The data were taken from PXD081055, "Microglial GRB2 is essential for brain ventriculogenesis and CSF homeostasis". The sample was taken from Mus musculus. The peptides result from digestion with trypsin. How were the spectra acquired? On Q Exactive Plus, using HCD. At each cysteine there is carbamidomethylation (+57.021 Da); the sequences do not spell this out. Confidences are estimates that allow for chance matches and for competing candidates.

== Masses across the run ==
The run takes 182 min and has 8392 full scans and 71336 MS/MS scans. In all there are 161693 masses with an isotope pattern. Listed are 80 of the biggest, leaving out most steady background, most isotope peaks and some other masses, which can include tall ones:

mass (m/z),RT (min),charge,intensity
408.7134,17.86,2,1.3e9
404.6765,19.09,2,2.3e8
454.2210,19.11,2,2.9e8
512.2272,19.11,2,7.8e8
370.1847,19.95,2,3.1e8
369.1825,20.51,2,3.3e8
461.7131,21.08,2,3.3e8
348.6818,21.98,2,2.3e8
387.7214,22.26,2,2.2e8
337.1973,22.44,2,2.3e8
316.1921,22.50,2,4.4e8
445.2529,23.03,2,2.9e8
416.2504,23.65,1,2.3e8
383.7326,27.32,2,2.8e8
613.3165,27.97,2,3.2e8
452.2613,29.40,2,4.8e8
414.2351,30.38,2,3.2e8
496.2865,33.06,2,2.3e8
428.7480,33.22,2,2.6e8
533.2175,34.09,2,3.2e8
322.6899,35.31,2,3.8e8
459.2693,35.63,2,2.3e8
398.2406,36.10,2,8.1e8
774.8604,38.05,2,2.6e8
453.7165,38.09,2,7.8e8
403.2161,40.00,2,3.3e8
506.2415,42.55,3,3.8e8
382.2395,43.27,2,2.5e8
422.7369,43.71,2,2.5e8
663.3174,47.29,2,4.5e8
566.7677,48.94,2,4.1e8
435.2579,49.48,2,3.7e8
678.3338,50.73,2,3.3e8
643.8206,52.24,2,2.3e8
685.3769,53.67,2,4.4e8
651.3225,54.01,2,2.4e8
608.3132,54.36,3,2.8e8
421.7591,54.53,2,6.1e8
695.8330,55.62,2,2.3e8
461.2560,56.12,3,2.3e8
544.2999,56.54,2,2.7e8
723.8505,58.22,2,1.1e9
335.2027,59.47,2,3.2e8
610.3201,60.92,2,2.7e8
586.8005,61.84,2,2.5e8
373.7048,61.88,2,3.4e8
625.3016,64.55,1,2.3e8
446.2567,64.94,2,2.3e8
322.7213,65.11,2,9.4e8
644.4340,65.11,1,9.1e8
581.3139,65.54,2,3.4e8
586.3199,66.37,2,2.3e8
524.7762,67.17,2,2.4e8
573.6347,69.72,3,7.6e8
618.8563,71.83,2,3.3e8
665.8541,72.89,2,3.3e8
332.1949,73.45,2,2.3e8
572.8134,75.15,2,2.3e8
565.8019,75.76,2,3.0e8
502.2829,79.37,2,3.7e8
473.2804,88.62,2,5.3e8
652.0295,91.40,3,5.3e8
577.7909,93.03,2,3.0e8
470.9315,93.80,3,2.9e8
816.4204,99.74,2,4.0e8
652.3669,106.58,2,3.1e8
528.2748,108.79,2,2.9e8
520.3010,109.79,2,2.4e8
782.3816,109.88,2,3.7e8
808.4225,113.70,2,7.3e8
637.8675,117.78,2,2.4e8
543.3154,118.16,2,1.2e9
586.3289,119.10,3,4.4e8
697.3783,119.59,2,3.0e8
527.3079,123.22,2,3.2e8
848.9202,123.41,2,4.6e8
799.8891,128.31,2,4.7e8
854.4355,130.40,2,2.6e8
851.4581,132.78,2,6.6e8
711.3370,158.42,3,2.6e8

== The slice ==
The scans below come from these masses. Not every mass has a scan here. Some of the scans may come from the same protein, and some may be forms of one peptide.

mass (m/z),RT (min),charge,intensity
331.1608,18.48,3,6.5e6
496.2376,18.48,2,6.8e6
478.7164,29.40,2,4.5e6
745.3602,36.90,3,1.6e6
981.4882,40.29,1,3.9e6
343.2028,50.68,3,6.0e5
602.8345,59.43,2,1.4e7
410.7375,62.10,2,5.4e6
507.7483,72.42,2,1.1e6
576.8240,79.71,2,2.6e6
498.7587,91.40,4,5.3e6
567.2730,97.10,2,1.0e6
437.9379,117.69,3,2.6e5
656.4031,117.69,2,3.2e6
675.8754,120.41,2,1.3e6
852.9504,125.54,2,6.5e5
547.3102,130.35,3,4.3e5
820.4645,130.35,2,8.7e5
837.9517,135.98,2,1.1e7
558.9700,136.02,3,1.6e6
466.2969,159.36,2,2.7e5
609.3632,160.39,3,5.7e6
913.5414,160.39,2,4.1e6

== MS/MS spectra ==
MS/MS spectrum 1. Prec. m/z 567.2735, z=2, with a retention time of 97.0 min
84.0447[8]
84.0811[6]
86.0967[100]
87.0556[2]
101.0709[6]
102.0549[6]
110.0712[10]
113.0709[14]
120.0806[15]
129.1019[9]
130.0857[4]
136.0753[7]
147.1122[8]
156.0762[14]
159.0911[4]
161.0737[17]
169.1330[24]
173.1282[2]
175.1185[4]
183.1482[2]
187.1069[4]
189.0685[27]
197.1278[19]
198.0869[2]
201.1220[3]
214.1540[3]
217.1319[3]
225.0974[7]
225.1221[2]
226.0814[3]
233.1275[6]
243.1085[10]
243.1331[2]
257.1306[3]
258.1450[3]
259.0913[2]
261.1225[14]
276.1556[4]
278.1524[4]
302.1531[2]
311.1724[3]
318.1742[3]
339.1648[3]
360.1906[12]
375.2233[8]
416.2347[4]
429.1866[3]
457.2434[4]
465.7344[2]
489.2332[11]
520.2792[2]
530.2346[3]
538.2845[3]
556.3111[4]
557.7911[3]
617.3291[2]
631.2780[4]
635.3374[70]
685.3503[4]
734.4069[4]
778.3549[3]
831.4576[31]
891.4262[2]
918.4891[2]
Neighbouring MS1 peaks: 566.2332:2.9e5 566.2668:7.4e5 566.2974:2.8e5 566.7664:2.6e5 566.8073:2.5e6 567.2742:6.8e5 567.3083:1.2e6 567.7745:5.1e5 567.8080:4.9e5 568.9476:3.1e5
Matched peaks: {"y1": 156.0762, "y3": 429.1866, "y4": 530.2346, "y5": 631.2780, "y6": 778.3549, "b2": 243.1085, "b7": 891.4262, "b2-H2O": 225.0974, "b2-NH3": 226.0814, "b3-NH3": 339.1648, "a1": 101.0709, "immonium Q-NH3": 84.0447, "immonium L/I": 86.0967, "immonium N": 87.0556, "immonium H": 110.0712, "immonium F": 120.0806, "immonium W": 159.0911}
Peptide matches:
- QNLFTTWSH (prob. 95%)

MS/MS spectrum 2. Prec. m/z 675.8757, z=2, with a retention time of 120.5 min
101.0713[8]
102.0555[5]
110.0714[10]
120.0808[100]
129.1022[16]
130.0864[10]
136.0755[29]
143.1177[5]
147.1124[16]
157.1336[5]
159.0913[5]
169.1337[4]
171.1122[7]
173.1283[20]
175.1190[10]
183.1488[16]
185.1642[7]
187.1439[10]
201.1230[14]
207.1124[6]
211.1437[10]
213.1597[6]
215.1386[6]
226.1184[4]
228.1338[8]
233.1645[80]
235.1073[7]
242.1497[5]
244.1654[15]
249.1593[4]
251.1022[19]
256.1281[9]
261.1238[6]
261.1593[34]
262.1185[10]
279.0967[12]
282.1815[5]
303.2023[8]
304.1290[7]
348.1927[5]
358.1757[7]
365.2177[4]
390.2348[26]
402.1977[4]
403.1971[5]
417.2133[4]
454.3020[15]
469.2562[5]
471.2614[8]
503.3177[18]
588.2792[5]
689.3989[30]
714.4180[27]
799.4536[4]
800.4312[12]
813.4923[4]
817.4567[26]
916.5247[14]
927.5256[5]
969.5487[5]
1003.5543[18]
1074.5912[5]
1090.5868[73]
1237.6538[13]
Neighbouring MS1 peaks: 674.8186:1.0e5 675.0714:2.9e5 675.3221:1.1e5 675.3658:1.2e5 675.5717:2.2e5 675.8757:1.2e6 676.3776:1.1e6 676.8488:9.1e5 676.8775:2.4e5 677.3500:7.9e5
Matched peaks: {"y1": 147.1124, "y3": 303.2023, "y4": 390.2348, "y5": 503.3177, "y6": 689.3989, "y7": 817.4567, "y8": 916.5247, "y9": 1003.5543, "y10": 1090.5868, "y11": 1237.6538, "b2": 261.1593, "b3": 348.1927, "y1-H2O": 129.1022, "y1-NH3": 130.0864, "y7-NH3": 800.4312, "b4-H2O": 417.2133, "a2": 233.1645, "internal-LS-CO": 173.1283, "internal-LS": 201.1230, "internal-FS-CO": 207.1124, "internal-VQ": 228.1338, "internal-FS": 235.1073, "internal-SSVQ": 402.1977, "immonium Q": 101.0713, "immonium F": 120.0808, "immonium W": 159.0913}
Peptide matches:
- IFSSVQWLSGVK (prob. 99%)

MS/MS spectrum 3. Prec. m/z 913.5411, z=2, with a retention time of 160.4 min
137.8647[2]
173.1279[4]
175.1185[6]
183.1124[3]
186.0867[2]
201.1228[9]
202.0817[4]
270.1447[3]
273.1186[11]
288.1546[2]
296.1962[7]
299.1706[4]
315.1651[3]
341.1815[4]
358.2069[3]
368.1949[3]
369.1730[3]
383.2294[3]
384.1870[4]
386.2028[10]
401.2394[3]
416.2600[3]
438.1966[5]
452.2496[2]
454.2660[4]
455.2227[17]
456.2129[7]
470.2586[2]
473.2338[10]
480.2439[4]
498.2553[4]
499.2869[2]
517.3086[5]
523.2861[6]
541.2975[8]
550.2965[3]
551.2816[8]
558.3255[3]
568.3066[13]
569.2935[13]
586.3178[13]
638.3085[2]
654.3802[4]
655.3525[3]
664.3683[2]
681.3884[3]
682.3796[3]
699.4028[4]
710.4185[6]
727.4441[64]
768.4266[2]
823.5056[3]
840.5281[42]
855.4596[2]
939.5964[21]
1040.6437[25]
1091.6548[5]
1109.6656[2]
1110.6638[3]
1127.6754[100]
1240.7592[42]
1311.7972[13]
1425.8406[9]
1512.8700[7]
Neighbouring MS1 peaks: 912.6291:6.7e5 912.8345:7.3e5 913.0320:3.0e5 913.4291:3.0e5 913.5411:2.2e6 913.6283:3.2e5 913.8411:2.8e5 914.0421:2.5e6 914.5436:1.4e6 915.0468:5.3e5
Matched peaks: {"y1": 175.1185, "y3": 416.2600, "y4": 517.3086, "y6": 727.4441, "y7": 840.5281, "y8": 939.5964, "y9": 1040.6437, "y10": 1127.6754, "y11": 1240.7592, "y12": 1311.7972, "y13": 1425.8406, "y14": 1512.8700, "b2": 201.1228, "b4": 401.2394, "b6": 586.3178, "b7": 699.4028, "y6-NH3": 710.4185, "y7-NH3": 823.5056, "y10-H2O": 1109.6656, "b2-H2O": 183.1124, "b3-H2O": 296.1962, "b4-H2O": 383.2294, "b5-NH3": 498.2553, "b6-H2O": 568.3066, "b6-NH3": 569.2935, "b7-H2O": 681.3884, "b7-NH3": 682.3796, "b8-H2O": 768.4266, "a2": 173.1279, "a6": 558.3255, "internal-NA": 186.0867, "internal-SN": 202.0817, "internal-SLS-H2O": 270.1447, "internal-SNA": 273.1186, "internal-SLS": 288.1546, "internal-NAI": 299.1706, "internal-LSN": 315.1651, "internal-LSNA": 386.2028, "y10-H2O+i": 1110.6638}
Peptide matches:
- LSLSNAISTVLPLTQLR (prob. 99%)

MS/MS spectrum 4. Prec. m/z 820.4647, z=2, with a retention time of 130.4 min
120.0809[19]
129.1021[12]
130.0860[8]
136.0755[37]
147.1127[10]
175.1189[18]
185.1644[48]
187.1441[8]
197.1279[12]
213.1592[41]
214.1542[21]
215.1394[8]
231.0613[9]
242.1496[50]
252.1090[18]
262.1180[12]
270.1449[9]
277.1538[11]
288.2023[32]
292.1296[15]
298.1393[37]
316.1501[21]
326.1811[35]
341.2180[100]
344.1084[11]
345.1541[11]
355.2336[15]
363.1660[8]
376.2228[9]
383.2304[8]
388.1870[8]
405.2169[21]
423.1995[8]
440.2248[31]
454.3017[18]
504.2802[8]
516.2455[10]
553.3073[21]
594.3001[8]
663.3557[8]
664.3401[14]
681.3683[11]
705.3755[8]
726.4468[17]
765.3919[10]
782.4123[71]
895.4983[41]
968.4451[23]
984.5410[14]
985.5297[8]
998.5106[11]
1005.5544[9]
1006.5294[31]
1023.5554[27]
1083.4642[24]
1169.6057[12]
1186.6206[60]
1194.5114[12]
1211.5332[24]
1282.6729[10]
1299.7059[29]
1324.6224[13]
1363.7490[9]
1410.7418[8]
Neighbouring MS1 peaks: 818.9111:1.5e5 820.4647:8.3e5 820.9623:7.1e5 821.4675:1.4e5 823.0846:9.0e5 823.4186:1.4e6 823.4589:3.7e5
Matched peaks: {"y3": 326.1811, "y4": 440.2248, "y5": 553.3073, "y6": 681.3683, "y7": 782.4123, "y8": 895.4983, "y9": 1023.5554, "y10": 1186.6206, "y11": 1299.7059, "b2": 213.1592, "b3": 341.2180, "b4": 454.3017, "y4-NH3": 423.1995, "y6-NH3": 664.3401, "y7-NH3": 765.3919, "y9-H2O": 1005.5544, "y9-NH3": 1006.5294, "y11-NH3": 1282.6729, "y12-NH3": 1410.7418, "y12-H2O^2": 705.3755, "a2": 185.1644, "internal-IT-CO": 187.1441, "internal-IT-H2O": 197.1279, "internal-LQ-CO": 214.1542, "internal-IT": 215.1394, "internal-LQ": 242.1496, "internal-NH": 252.1090, "internal-LY": 277.1538, "internal-YQ": 292.1296, "internal-LQL": 355.2336, "immonium Y": 136.0755}
Peptide matches:
- VLQLYQITQINHGL (prob. 99%)

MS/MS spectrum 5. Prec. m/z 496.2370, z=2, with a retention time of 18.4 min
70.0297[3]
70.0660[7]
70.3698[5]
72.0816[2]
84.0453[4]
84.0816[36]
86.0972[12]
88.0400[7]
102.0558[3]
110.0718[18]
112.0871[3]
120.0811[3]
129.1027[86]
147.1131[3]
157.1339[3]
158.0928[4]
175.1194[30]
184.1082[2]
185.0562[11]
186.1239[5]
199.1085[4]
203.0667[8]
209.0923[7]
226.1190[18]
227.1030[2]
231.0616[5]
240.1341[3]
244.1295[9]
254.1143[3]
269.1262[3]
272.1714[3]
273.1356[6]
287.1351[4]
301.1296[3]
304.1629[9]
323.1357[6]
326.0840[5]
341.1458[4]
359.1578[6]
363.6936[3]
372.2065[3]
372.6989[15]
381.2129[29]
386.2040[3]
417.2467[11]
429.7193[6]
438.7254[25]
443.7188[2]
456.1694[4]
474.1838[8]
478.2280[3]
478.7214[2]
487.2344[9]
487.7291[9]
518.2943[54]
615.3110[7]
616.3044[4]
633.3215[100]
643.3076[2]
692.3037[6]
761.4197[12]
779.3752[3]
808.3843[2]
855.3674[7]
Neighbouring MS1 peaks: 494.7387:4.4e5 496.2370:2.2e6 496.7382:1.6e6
Matched peaks: {"y1": 175.1194, "y2": 304.1629, "y3": 417.2467, "y4": 518.2943, "y5": 633.3215, "y6": 761.4197, "y6^2": 381.2129, "y7^2": 438.7254, "b2": 231.0616, "b3": 359.1578, "b4": 474.1838, "y1-NH3": 158.0928, "y2-NH3": 287.1351, "y5-H2O": 615.3110, "y6-H2O^2": 372.2065, "y6-NH3^2": 372.6989, "y7-H2O^2": 429.7193, "b3-H2O": 341.1458, "b4-H2O": 456.1694, "a1": 88.0400, "a2": 203.0667, "parent-H2O^2": 487.2344, "parent-NH3^2": 487.7291, "internal-DK": 244.1295, "immonium E-H2O": 84.0453, "immonium K-NH3": 84.0816, "immonium L/I": 86.0972, "immonium E": 102.0558, "immonium R-NH3": 112.0871}
Peptide matches:
- DDKDTIER (prob. 99%)

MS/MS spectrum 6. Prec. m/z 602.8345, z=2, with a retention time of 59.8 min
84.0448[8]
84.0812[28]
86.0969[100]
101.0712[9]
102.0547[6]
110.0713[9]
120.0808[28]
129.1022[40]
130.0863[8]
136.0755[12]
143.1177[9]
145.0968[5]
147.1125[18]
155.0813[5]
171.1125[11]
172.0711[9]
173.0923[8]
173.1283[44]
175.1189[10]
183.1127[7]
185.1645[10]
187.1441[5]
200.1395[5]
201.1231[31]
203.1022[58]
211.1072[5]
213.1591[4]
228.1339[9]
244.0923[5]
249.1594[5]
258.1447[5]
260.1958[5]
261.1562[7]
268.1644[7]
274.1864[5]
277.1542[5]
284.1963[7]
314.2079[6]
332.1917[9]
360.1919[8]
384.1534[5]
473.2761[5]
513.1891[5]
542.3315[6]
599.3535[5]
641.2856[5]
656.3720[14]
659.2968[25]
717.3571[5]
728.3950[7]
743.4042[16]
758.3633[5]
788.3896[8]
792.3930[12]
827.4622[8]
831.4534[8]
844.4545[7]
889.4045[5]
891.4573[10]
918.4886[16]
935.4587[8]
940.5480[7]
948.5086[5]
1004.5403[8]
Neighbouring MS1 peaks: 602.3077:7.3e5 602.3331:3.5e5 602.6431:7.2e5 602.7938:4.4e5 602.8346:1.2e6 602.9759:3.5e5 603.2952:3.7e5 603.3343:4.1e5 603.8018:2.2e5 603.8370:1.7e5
Matched peaks: {"y1": 147.1125, "y7": 792.3930, "y8": 891.4573, "y9": 1004.5403, "b2": 201.1231, "b3": 314.2079, "y1-H2O": 129.1022, "y1-NH3": 130.0863, "y2-H2O": 200.1395, "y7-CH4SO": 728.3950, "y8-CH4SO": 827.4622, "y9-CH4SO": 940.5480, "b2-H2O": 183.1127, "a2": 173.1283, "immonium K-NH3": 84.0812, "immonium L/I": 86.0969}
Peptide matches:
- TVIVNM(+15.99)VDVAK (prob. 90%)

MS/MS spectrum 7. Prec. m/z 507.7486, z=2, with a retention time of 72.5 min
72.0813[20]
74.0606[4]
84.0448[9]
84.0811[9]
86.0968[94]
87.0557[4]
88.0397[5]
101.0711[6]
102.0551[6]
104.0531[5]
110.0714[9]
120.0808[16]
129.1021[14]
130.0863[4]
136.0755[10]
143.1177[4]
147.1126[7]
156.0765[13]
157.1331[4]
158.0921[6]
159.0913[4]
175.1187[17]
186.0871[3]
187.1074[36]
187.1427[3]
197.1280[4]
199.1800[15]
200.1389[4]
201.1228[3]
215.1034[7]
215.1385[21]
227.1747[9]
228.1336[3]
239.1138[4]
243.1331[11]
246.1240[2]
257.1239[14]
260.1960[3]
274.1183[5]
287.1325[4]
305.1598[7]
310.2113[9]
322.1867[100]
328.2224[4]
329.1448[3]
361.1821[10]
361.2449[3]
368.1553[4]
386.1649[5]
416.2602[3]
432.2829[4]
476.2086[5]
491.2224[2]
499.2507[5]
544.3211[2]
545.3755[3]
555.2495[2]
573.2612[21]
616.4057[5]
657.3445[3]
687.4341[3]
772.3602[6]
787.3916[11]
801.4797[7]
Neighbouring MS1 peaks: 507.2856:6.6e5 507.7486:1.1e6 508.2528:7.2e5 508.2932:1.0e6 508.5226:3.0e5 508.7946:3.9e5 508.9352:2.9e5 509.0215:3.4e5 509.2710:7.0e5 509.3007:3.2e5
Matched peaks: {"y1": 156.0765, "y2": 257.1239, "y3": 386.1649, "y4": 499.2507, "y6": 772.3602, "b2": 243.1331, "y2-H2O": 239.1138, "y3-H2O": 368.1553, "a2": 215.1385, "immonium T": 74.0606, "immonium E-H2O": 84.0448, "immonium L/I": 86.0968, "immonium E": 102.0551, "immonium H": 110.0714, "immonium W": 159.0913}
Peptide matches:
- IESWLETH (prob. 75%)
- something else (prob. 25%)

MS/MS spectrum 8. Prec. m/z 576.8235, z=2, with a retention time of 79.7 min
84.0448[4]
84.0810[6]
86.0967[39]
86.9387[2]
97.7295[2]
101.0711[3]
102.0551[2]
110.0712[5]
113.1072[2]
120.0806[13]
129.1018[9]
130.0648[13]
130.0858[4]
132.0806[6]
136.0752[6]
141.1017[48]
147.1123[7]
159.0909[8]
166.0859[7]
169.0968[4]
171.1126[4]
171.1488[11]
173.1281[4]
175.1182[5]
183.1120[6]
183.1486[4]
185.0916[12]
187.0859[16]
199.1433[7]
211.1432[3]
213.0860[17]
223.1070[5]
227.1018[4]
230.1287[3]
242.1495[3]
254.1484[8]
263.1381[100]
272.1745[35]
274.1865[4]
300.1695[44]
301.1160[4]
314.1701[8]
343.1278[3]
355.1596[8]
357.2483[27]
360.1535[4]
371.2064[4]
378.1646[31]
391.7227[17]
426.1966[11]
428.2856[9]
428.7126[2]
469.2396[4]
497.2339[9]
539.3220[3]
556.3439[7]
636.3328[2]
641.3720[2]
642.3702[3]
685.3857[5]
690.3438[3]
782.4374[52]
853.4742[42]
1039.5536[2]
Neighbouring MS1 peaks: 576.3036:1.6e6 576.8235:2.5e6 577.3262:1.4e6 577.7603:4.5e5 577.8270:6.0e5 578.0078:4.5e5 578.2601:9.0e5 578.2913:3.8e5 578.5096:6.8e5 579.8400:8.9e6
Matched peaks: {"y1": 147.1123, "y3": 357.2483, "y4": 428.2856, "y5": 556.3439, "y6": 685.3857, "y7": 782.4374, "y7^2": 391.7227, "y8": 853.4742, "y9": 1039.5536, "b2": 300.1695, "b3": 371.2064, "y1-H2O": 129.1018, "y1-NH3": 130.0858, "y5-NH3": 539.3220, "a2": 272.1745, "internal-AP-CO": 141.1017, "internal-AP": 169.0968, "internal-PL-CO": 183.1486, "internal-PL": 211.1432, "internal-PE": 227.1018, "internal-PEQ": 355.1596, "internal-APEQ": 426.1966, "internal-PEQAPL": 636.3328, "immonium E-H2O": 84.0448, "immonium K-NH3": 84.0810, "immonium L/I": 86.0967, "immonium Q": 101.0711, "immonium E": 102.0551, "immonium W": 159.0909}
Peptide matches:
- LWAPEQAPLK (prob. 99%)

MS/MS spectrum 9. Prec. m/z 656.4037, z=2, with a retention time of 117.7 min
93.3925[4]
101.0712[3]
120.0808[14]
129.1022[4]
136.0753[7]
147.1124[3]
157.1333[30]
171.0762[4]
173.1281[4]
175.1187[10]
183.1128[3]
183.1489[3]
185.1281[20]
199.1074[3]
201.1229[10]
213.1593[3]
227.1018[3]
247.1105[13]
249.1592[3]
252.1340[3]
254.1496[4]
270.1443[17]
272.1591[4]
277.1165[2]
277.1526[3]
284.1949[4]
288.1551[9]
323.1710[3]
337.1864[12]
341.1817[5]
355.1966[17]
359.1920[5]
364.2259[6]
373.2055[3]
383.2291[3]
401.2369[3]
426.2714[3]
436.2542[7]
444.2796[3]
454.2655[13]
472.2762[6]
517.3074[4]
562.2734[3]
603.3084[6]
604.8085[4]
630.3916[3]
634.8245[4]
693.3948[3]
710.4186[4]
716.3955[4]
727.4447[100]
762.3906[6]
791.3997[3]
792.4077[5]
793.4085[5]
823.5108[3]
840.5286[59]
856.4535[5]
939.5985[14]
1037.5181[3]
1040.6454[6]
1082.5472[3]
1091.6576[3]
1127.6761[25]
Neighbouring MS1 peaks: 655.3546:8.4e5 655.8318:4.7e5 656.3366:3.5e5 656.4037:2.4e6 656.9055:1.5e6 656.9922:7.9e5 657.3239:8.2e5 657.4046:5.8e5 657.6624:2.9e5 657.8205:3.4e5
Relative to scan 3, the neutral mass is about 514.27 Da lighter. The peaks in common include that scan's y1, y4, y6, y7, y8, y9 and y10. Moved by the same mass: scan 3's b7 to 185.1281 (b2 here).
Matched peaks: {"y1": 175.1187, "y4": 517.3074, "y5": 630.3916, "y6": 727.4447, "y6^2": 364.2259, "y7": 840.5286, "y8": 939.5985, "y9": 1040.6454, "y10": 1127.6761, "b2": 185.1281, "b3": 272.1591, "b4": 373.2055, "b5": 472.2762, "y6-NH3": 710.4186, "b3-H2O": 254.1496, "b4-H2O": 355.1966, "b5-H2O": 454.2655, "a2": 157.1333, "a5": 444.2796, "internal-IS-CO": 173.1281, "internal-IS-H2O": 183.1128, "internal-IS": 201.1229, "internal-VL": 213.1593, "internal-STV-H2O": 270.1443, "internal-STV": 288.1551, "internal-ISTV": 401.2369, "immonium Q": 101.0712}
Peptide matches:
- AISTVLPLTQLR (prob. 99%)

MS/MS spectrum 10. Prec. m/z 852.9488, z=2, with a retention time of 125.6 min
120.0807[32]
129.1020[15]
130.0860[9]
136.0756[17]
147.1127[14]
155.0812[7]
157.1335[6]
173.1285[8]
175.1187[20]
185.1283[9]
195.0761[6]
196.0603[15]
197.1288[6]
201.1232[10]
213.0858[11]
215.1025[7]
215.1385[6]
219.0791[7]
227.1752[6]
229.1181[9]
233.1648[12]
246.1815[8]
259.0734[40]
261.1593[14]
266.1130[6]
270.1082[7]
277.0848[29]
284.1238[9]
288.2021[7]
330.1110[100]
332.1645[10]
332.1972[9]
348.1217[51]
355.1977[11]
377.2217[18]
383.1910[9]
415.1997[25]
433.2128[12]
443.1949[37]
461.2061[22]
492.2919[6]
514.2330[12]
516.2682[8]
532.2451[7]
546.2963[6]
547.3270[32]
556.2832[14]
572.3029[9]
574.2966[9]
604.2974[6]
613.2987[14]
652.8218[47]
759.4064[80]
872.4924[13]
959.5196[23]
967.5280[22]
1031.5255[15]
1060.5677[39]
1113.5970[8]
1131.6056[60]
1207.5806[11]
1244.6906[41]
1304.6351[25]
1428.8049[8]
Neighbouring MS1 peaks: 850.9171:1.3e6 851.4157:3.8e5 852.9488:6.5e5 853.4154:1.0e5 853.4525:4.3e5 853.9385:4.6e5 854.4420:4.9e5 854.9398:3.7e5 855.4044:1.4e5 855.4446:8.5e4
Matched peaks: {"y1": 147.1127, "y2": 246.1815, "y3": 377.2217, "y5": 547.3270, "y7": 759.4064, "y8": 872.4924, "y9": 959.5196, "y10": 1060.5677, "y11": 1131.6056, "y12": 1244.6906, "y14": 1428.8049, "b2": 277.0848, "b3": 348.1217, "b4": 461.2061, "y1-H2O": 129.1020, "y1-NH3": 130.0860, "y11-H2O": 1113.5970, "b2-CH4SO": 213.0858, "b2-H2O": 259.0734, "b3-CH4SO": 284.1238, "b3-H2O": 330.1110, "b4-H2O": 443.1949, "b5-H2O": 556.2832, "a4": 433.2128, "internal-AL-CO": 157.1335, "internal-SL-CO": 173.1285, "internal-AL": 185.1283, "internal-SL": 201.1232, "internal-M(+15.99)A": 219.0791, "internal-LL": 227.1752, "internal-PDG": 270.1082, "internal-M(+15.99)AL": 332.1645, "internal-LPDG": 383.1910, "internal-PDGIM": 514.2330, "internal-PDGIMV": 613.2987}
Peptide matches:
- EM(+15.99)ALLATSLPDGIMVK (prob. 99%)

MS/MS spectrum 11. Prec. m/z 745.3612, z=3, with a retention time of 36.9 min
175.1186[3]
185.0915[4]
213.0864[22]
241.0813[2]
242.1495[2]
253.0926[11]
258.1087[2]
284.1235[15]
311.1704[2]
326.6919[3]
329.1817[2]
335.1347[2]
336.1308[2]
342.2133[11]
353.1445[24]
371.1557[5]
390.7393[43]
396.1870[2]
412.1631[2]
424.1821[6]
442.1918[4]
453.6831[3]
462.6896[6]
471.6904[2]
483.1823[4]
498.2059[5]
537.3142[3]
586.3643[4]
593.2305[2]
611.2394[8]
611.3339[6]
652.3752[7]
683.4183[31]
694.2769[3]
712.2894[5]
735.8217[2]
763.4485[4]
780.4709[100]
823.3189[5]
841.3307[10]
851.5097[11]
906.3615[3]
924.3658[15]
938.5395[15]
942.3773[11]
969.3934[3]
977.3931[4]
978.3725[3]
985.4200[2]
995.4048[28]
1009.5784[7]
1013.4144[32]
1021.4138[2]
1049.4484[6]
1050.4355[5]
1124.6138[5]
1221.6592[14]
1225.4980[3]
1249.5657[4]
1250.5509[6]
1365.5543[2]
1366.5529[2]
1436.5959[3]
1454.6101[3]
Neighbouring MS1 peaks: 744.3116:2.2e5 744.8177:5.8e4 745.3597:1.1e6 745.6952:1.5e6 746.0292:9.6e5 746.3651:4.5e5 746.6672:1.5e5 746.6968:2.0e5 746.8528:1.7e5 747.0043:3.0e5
Matched peaks: {"y5": 586.3643, "y6": 683.4183, "y6^2": 342.2133, "y7": 780.4709, "y7^2": 390.7393, "y8": 851.5097, "y9": 938.5395, "y10": 1009.5784, "y11": 1124.6138, "y12": 1221.6592, "y12^2": 611.3339, "b2": 253.0926, "b4": 483.1823, "b5": 611.2394, "b6": 712.2894, "b7": 841.3307, "b8": 942.3773, "b8^2": 471.6904, "b9": 1013.4144, "b11": 1225.4980, "b14": 1454.6101, "y7-NH3": 763.4485, "b3-H2O": 336.1308, "b5-H2O": 593.2305, "b6-H2O": 694.2769, "b7-H2O": 823.3189, "b7-H2O^2": 412.1631, "b8-H2O": 924.3658, "b8-H2O^2": 462.6896, "b9-H2O": 995.4048, "b9-H2O^2": 498.2059, "b13-H2O": 1365.5543, "b14-H2O": 1436.5959, "a9": 985.4200, "internal-PS": 185.0915, "internal-PD": 213.0864, "internal-EQ": 258.1087, "internal-APD": 284.1235, "internal-PDAS": 371.1557, "internal-PDASA": 442.1918, "internal-PPSVR": 537.3142, "b13-H2O+i": 1366.5529}
Peptide matches:
- DHTEQTETAPDASAPPSVRPK (prob. 99%)

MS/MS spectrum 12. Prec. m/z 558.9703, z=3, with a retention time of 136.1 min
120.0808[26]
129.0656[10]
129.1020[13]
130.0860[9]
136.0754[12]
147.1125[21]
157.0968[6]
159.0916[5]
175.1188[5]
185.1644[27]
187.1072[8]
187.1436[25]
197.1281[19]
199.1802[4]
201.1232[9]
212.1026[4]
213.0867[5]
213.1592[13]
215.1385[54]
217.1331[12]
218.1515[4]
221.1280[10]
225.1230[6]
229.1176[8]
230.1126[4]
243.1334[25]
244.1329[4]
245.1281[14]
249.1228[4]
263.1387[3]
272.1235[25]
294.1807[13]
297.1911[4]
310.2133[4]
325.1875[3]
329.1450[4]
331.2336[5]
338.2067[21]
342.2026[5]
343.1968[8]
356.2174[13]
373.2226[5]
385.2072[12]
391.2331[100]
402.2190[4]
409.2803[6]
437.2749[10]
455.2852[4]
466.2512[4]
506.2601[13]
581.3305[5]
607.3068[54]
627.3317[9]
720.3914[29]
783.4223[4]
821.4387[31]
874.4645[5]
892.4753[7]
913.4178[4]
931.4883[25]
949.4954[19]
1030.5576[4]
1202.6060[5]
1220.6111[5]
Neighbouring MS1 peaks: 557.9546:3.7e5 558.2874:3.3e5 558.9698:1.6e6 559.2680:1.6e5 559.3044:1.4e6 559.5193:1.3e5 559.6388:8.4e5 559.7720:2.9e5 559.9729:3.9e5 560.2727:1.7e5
Matched peaks: {"y1": 147.1125, "y2": 294.1807, "y3": 391.2331, "y4": 506.2601, "y5": 607.3068, "y6": 720.3914, "y7": 821.4387, "y8": 892.4753, "y9": 949.4954, "y12": 1220.6111, "b2": 243.1334, "b3": 356.2174, "b4": 455.2852, "b6": 627.3317, "b8": 783.4223, "y1-H2O": 129.1020, "y1-NH3": 130.0860, "y3-H2O": 373.2226, "y7-H2O^2": 402.2190, "y8-H2O": 874.4645, "y9-H2O": 931.4883, "y9-H2O^2": 466.2512, "y10-H2O": 1030.5576, "y12-H2O": 1202.6060, "b2-H2O": 225.1230, "b3-H2O": 338.2067, "b4-H2O": 437.2749, "a2": 215.1385, "internal-GA": 129.0656, "internal-VG": 157.0968, "internal-LV-CO": 185.1644, "internal-GAT-H2O": 212.1026, "internal-DP": 213.0867, "internal-LV": 213.1592, "internal-PF-CO": 217.1331, "internal-GAT": 230.1126, "internal-PF": 245.1281, "internal-VGD": 272.1235, "internal-GDVG": 329.1450, "internal-GATI": 343.1968, "internal-LVGD": 385.2072, "immonium F": 120.0808}
Peptide matches:
- EILVGDVGATITDPFK (prob. 99%)

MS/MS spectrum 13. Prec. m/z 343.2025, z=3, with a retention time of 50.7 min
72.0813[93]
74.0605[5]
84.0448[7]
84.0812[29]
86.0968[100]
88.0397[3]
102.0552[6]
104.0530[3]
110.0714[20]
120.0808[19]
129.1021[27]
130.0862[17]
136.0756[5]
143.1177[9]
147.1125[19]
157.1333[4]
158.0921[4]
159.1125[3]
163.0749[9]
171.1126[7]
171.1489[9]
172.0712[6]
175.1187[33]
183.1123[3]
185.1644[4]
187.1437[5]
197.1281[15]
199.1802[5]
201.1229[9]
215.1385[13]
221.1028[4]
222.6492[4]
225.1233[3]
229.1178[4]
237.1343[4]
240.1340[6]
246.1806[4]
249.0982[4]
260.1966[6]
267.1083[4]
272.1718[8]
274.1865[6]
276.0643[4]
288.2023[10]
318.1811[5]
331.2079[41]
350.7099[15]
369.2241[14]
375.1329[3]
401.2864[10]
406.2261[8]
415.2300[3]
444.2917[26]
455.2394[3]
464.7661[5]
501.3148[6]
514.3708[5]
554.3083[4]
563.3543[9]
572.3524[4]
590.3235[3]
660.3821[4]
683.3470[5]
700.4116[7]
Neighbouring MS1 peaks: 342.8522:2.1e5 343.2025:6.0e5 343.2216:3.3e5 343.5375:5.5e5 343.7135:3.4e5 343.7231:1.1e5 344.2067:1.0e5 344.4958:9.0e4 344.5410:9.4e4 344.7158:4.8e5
Matched peaks: {"y1": 147.1125, "y1^2": 74.0605, "y2": 246.1806, "y3^2": 197.1281, "y5": 563.3543, "y6": 700.4116, "y6^2": 350.7099, "y7^2": 415.2300, "y8^2": 464.7661, "b6^2": 318.1811, "y1-H2O": 129.1021, "y1-NH3": 130.0862, "y7-H2O^2": 406.2261, "a2": 171.1489, "internal-GL-CO": 143.1177, "internal-GL": 171.1126, "internal-VE-CO": 201.1229, "internal-VE": 229.1178, "internal-EH-H2O": 249.0982, "internal-EH": 267.1083, "internal-HGLF": 455.2394, "immonium V": 72.0813, "immonium E-H2O": 84.0448, "immonium K-NH3": 84.0812, "immonium L/I": 86.0968, "immonium E": 102.0552, "immonium H": 110.0714, "immonium F": 120.0808}
Peptide matches:
- VVEHGLFVK (prob. 99%)

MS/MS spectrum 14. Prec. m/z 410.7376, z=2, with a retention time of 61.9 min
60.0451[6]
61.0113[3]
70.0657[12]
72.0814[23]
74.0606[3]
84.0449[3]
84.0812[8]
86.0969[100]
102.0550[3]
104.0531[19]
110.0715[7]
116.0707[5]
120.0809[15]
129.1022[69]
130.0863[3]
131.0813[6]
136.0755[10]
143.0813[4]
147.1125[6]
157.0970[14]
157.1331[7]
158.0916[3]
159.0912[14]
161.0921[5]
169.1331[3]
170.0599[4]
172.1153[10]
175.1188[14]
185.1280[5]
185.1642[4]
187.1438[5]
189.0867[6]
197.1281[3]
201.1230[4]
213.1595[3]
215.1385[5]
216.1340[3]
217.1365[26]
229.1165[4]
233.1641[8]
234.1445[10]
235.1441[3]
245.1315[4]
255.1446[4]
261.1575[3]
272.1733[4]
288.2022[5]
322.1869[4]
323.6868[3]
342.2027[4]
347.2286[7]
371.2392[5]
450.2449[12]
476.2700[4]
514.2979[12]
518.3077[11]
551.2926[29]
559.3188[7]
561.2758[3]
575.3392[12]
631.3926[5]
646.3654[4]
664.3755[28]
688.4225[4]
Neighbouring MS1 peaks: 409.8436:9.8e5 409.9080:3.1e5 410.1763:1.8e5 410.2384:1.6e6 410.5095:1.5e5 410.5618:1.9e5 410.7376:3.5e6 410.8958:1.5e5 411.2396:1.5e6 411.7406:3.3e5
Matched peaks: {"y1": 175.1188, "y2": 322.1869, "y3": 450.2449, "y4": 551.2926, "y5": 664.3755, "b2": 157.0970, "y1-NH3": 158.0916, "y5-H2O^2": 323.6868, "a2": 129.1022, "internal-VL-CO": 185.1642, "internal-LT-CO": 187.1438, "internal-LT-H2O": 197.1281, "internal-VL": 213.1595, "internal-LT": 215.1385, "immonium V": 72.0814, "immonium T": 74.0606, "immonium Q-NH3": 84.0449, "immonium L/I": 86.0969, "immonium F": 120.0809}
Peptide matches:
- GVLTQFR (prob. 85%)
- MLVELSK as its M+1 isotope (prob. 5%)

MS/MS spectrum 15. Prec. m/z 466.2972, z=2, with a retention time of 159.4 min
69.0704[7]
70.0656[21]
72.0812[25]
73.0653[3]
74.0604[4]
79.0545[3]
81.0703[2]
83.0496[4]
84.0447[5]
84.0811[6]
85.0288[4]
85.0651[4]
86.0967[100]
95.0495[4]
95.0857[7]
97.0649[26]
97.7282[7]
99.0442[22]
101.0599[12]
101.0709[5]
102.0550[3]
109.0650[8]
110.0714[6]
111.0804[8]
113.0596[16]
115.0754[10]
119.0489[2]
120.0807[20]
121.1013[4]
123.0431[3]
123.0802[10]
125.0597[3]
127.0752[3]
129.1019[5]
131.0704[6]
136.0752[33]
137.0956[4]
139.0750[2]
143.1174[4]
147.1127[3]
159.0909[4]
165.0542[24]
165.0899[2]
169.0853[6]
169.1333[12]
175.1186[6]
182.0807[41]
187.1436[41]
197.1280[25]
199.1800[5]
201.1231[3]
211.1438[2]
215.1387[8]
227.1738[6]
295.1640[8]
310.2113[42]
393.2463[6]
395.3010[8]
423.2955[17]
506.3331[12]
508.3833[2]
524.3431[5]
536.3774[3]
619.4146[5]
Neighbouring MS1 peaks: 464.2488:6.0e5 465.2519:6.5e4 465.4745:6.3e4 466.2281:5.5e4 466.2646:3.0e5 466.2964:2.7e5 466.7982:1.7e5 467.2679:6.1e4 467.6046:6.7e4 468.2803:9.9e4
Matched peaks: {"y1": 182.0807, "y2": 295.1640, "b2": 215.1387, "b5": 524.3431, "b2-H2O": 197.1280, "b4-H2O": 393.2463, "b5-H2O": 506.3331, "b6-H2O": 619.4146, "a1": 74.0604, "a2": 187.1436, "internal-LL-CO": 199.1800, "internal-LP": 211.1438, "internal-LL": 227.1738, "internal-LPV": 310.2113, "internal-LPVL": 423.2955, "internal-PVLLL": 536.3774, "immonium P": 70.0656, "immonium V": 72.0812, "immonium L/I": 86.0967, "immonium Y": 136.0752}
Peptide matches:
- TLPVLLLY (prob. 95%)

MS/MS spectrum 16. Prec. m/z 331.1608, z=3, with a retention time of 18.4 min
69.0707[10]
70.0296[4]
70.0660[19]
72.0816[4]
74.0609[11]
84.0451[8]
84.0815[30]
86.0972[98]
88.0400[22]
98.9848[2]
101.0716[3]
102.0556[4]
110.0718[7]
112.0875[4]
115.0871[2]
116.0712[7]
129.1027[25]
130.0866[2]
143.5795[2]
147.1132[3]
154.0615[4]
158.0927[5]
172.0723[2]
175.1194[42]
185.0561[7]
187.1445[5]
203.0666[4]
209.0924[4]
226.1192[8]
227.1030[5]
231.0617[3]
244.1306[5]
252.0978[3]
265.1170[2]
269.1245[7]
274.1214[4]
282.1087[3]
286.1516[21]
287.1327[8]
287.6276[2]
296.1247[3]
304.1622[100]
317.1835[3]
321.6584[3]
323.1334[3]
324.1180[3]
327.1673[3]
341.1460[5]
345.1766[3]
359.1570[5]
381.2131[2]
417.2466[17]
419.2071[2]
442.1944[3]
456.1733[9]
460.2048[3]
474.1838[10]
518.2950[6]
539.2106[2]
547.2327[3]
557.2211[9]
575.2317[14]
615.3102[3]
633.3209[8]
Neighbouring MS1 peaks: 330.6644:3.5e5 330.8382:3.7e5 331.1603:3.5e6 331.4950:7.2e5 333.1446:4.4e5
Same neutral mass as scan 5, at another charge and at about the same time. The peaks in common include scan 5's b3, b4, y1, y2, y3, y4, y5 and y6^2.
Matched peaks: {"y1": 175.1194, "y2": 304.1622, "y3": 417.2466, "y4": 518.2950, "y5": 633.3209, "y6^2": 381.2131, "b2": 231.0617, "b3": 359.1570, "b4": 474.1838, "b5": 575.2317, "y1-NH3": 158.0927, "y2-H2O": 286.1516, "y2-NH3": 287.1327, "y2-H2O^2": 143.5795, "y5-H2O": 615.3102, "b3-H2O": 341.1460, "b4-H2O": 456.1733, "b5-H2O": 557.2211, "a1": 88.0400, "a2": 203.0666, "internal-DK": 244.1306, "internal-KDT-H2O": 327.1673, "internal-KDT": 345.1766, "internal-DKDT": 460.2048, "immonium T": 74.0609, "immonium E-H2O": 84.0451, "immonium K-NH3": 84.0815, "immonium L/I": 86.0972, "immonium E": 102.0556, "immonium R-NH3": 112.0875}
Peptide matches:
- DDKDTIER (prob. 99%)

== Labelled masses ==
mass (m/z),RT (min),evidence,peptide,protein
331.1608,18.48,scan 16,DDKDTIER,Rac3
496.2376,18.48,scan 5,DDKDTIER,Rac3
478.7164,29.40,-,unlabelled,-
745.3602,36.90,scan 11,DHTEQTETAPDASAPPSVRPK,Ube2o
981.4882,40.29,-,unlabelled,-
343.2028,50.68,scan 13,VVEHGLFVK,Usp4
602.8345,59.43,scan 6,TVIVNM(+15.99)VDVAK,Eif5
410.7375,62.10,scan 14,GVLTQFR,Ube2o
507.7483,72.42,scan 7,IESWLETH (uncertain),"Ube2o, if the peptide is right"
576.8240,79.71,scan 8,LWAPEQAPLK,Dstn
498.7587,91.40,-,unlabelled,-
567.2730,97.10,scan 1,QNLFTTWSH,Dync1h1
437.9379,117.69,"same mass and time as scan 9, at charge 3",AISTVLPLTQLR,Dync1h1
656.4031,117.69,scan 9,AISTVLPLTQLR,Dync1h1
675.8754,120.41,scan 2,IFSSVQWLSGVK,Ube2o
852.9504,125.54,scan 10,EM(+15.99)ALLATSLPDGIMVK,Ube2o
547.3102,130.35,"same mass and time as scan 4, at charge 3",VLQLYQITQINHGL,Dync1h1
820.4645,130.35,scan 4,VLQLYQITQINHGL,Dync1h1
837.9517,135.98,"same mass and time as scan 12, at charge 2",EILVGDVGATITDPFK,Dstn
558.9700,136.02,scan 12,EILVGDVGATITDPFK,Dstn
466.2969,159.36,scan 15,TLPVLLLY,Birc6
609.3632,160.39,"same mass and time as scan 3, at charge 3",LSLSNAISTVLPLTQLR,Dync1h1
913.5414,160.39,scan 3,LSLSNAISTVLPLTQLR,Dync1h1

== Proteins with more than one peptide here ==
- Scans 1, 3, 4 and 9: 4 peptides of Cytoplasmic dynein 1 heavy chain 1 (Dync1h1, Q9JHU4). These scans cover residues 2205-2218, 3524-3532 and 4573-4589 of its 4644 residues.
- Scans 2, 10, 11 and 14: 4 peptides of (E3-independent) E2 ubiquitin-conjugating enzyme UBE2O (Ube2o, Q6ZPJ3). These scans cover residues 267-278, 958-973, 1211-1231 and 1267-1273 of its 1288 residues. Scan 7 may belong here too.
- Scans 8 and 12: 2 peptides of Destrin (Dstn, Q9R0P5). These scans cover residues 54-69 and 103-112 of its 165 residues.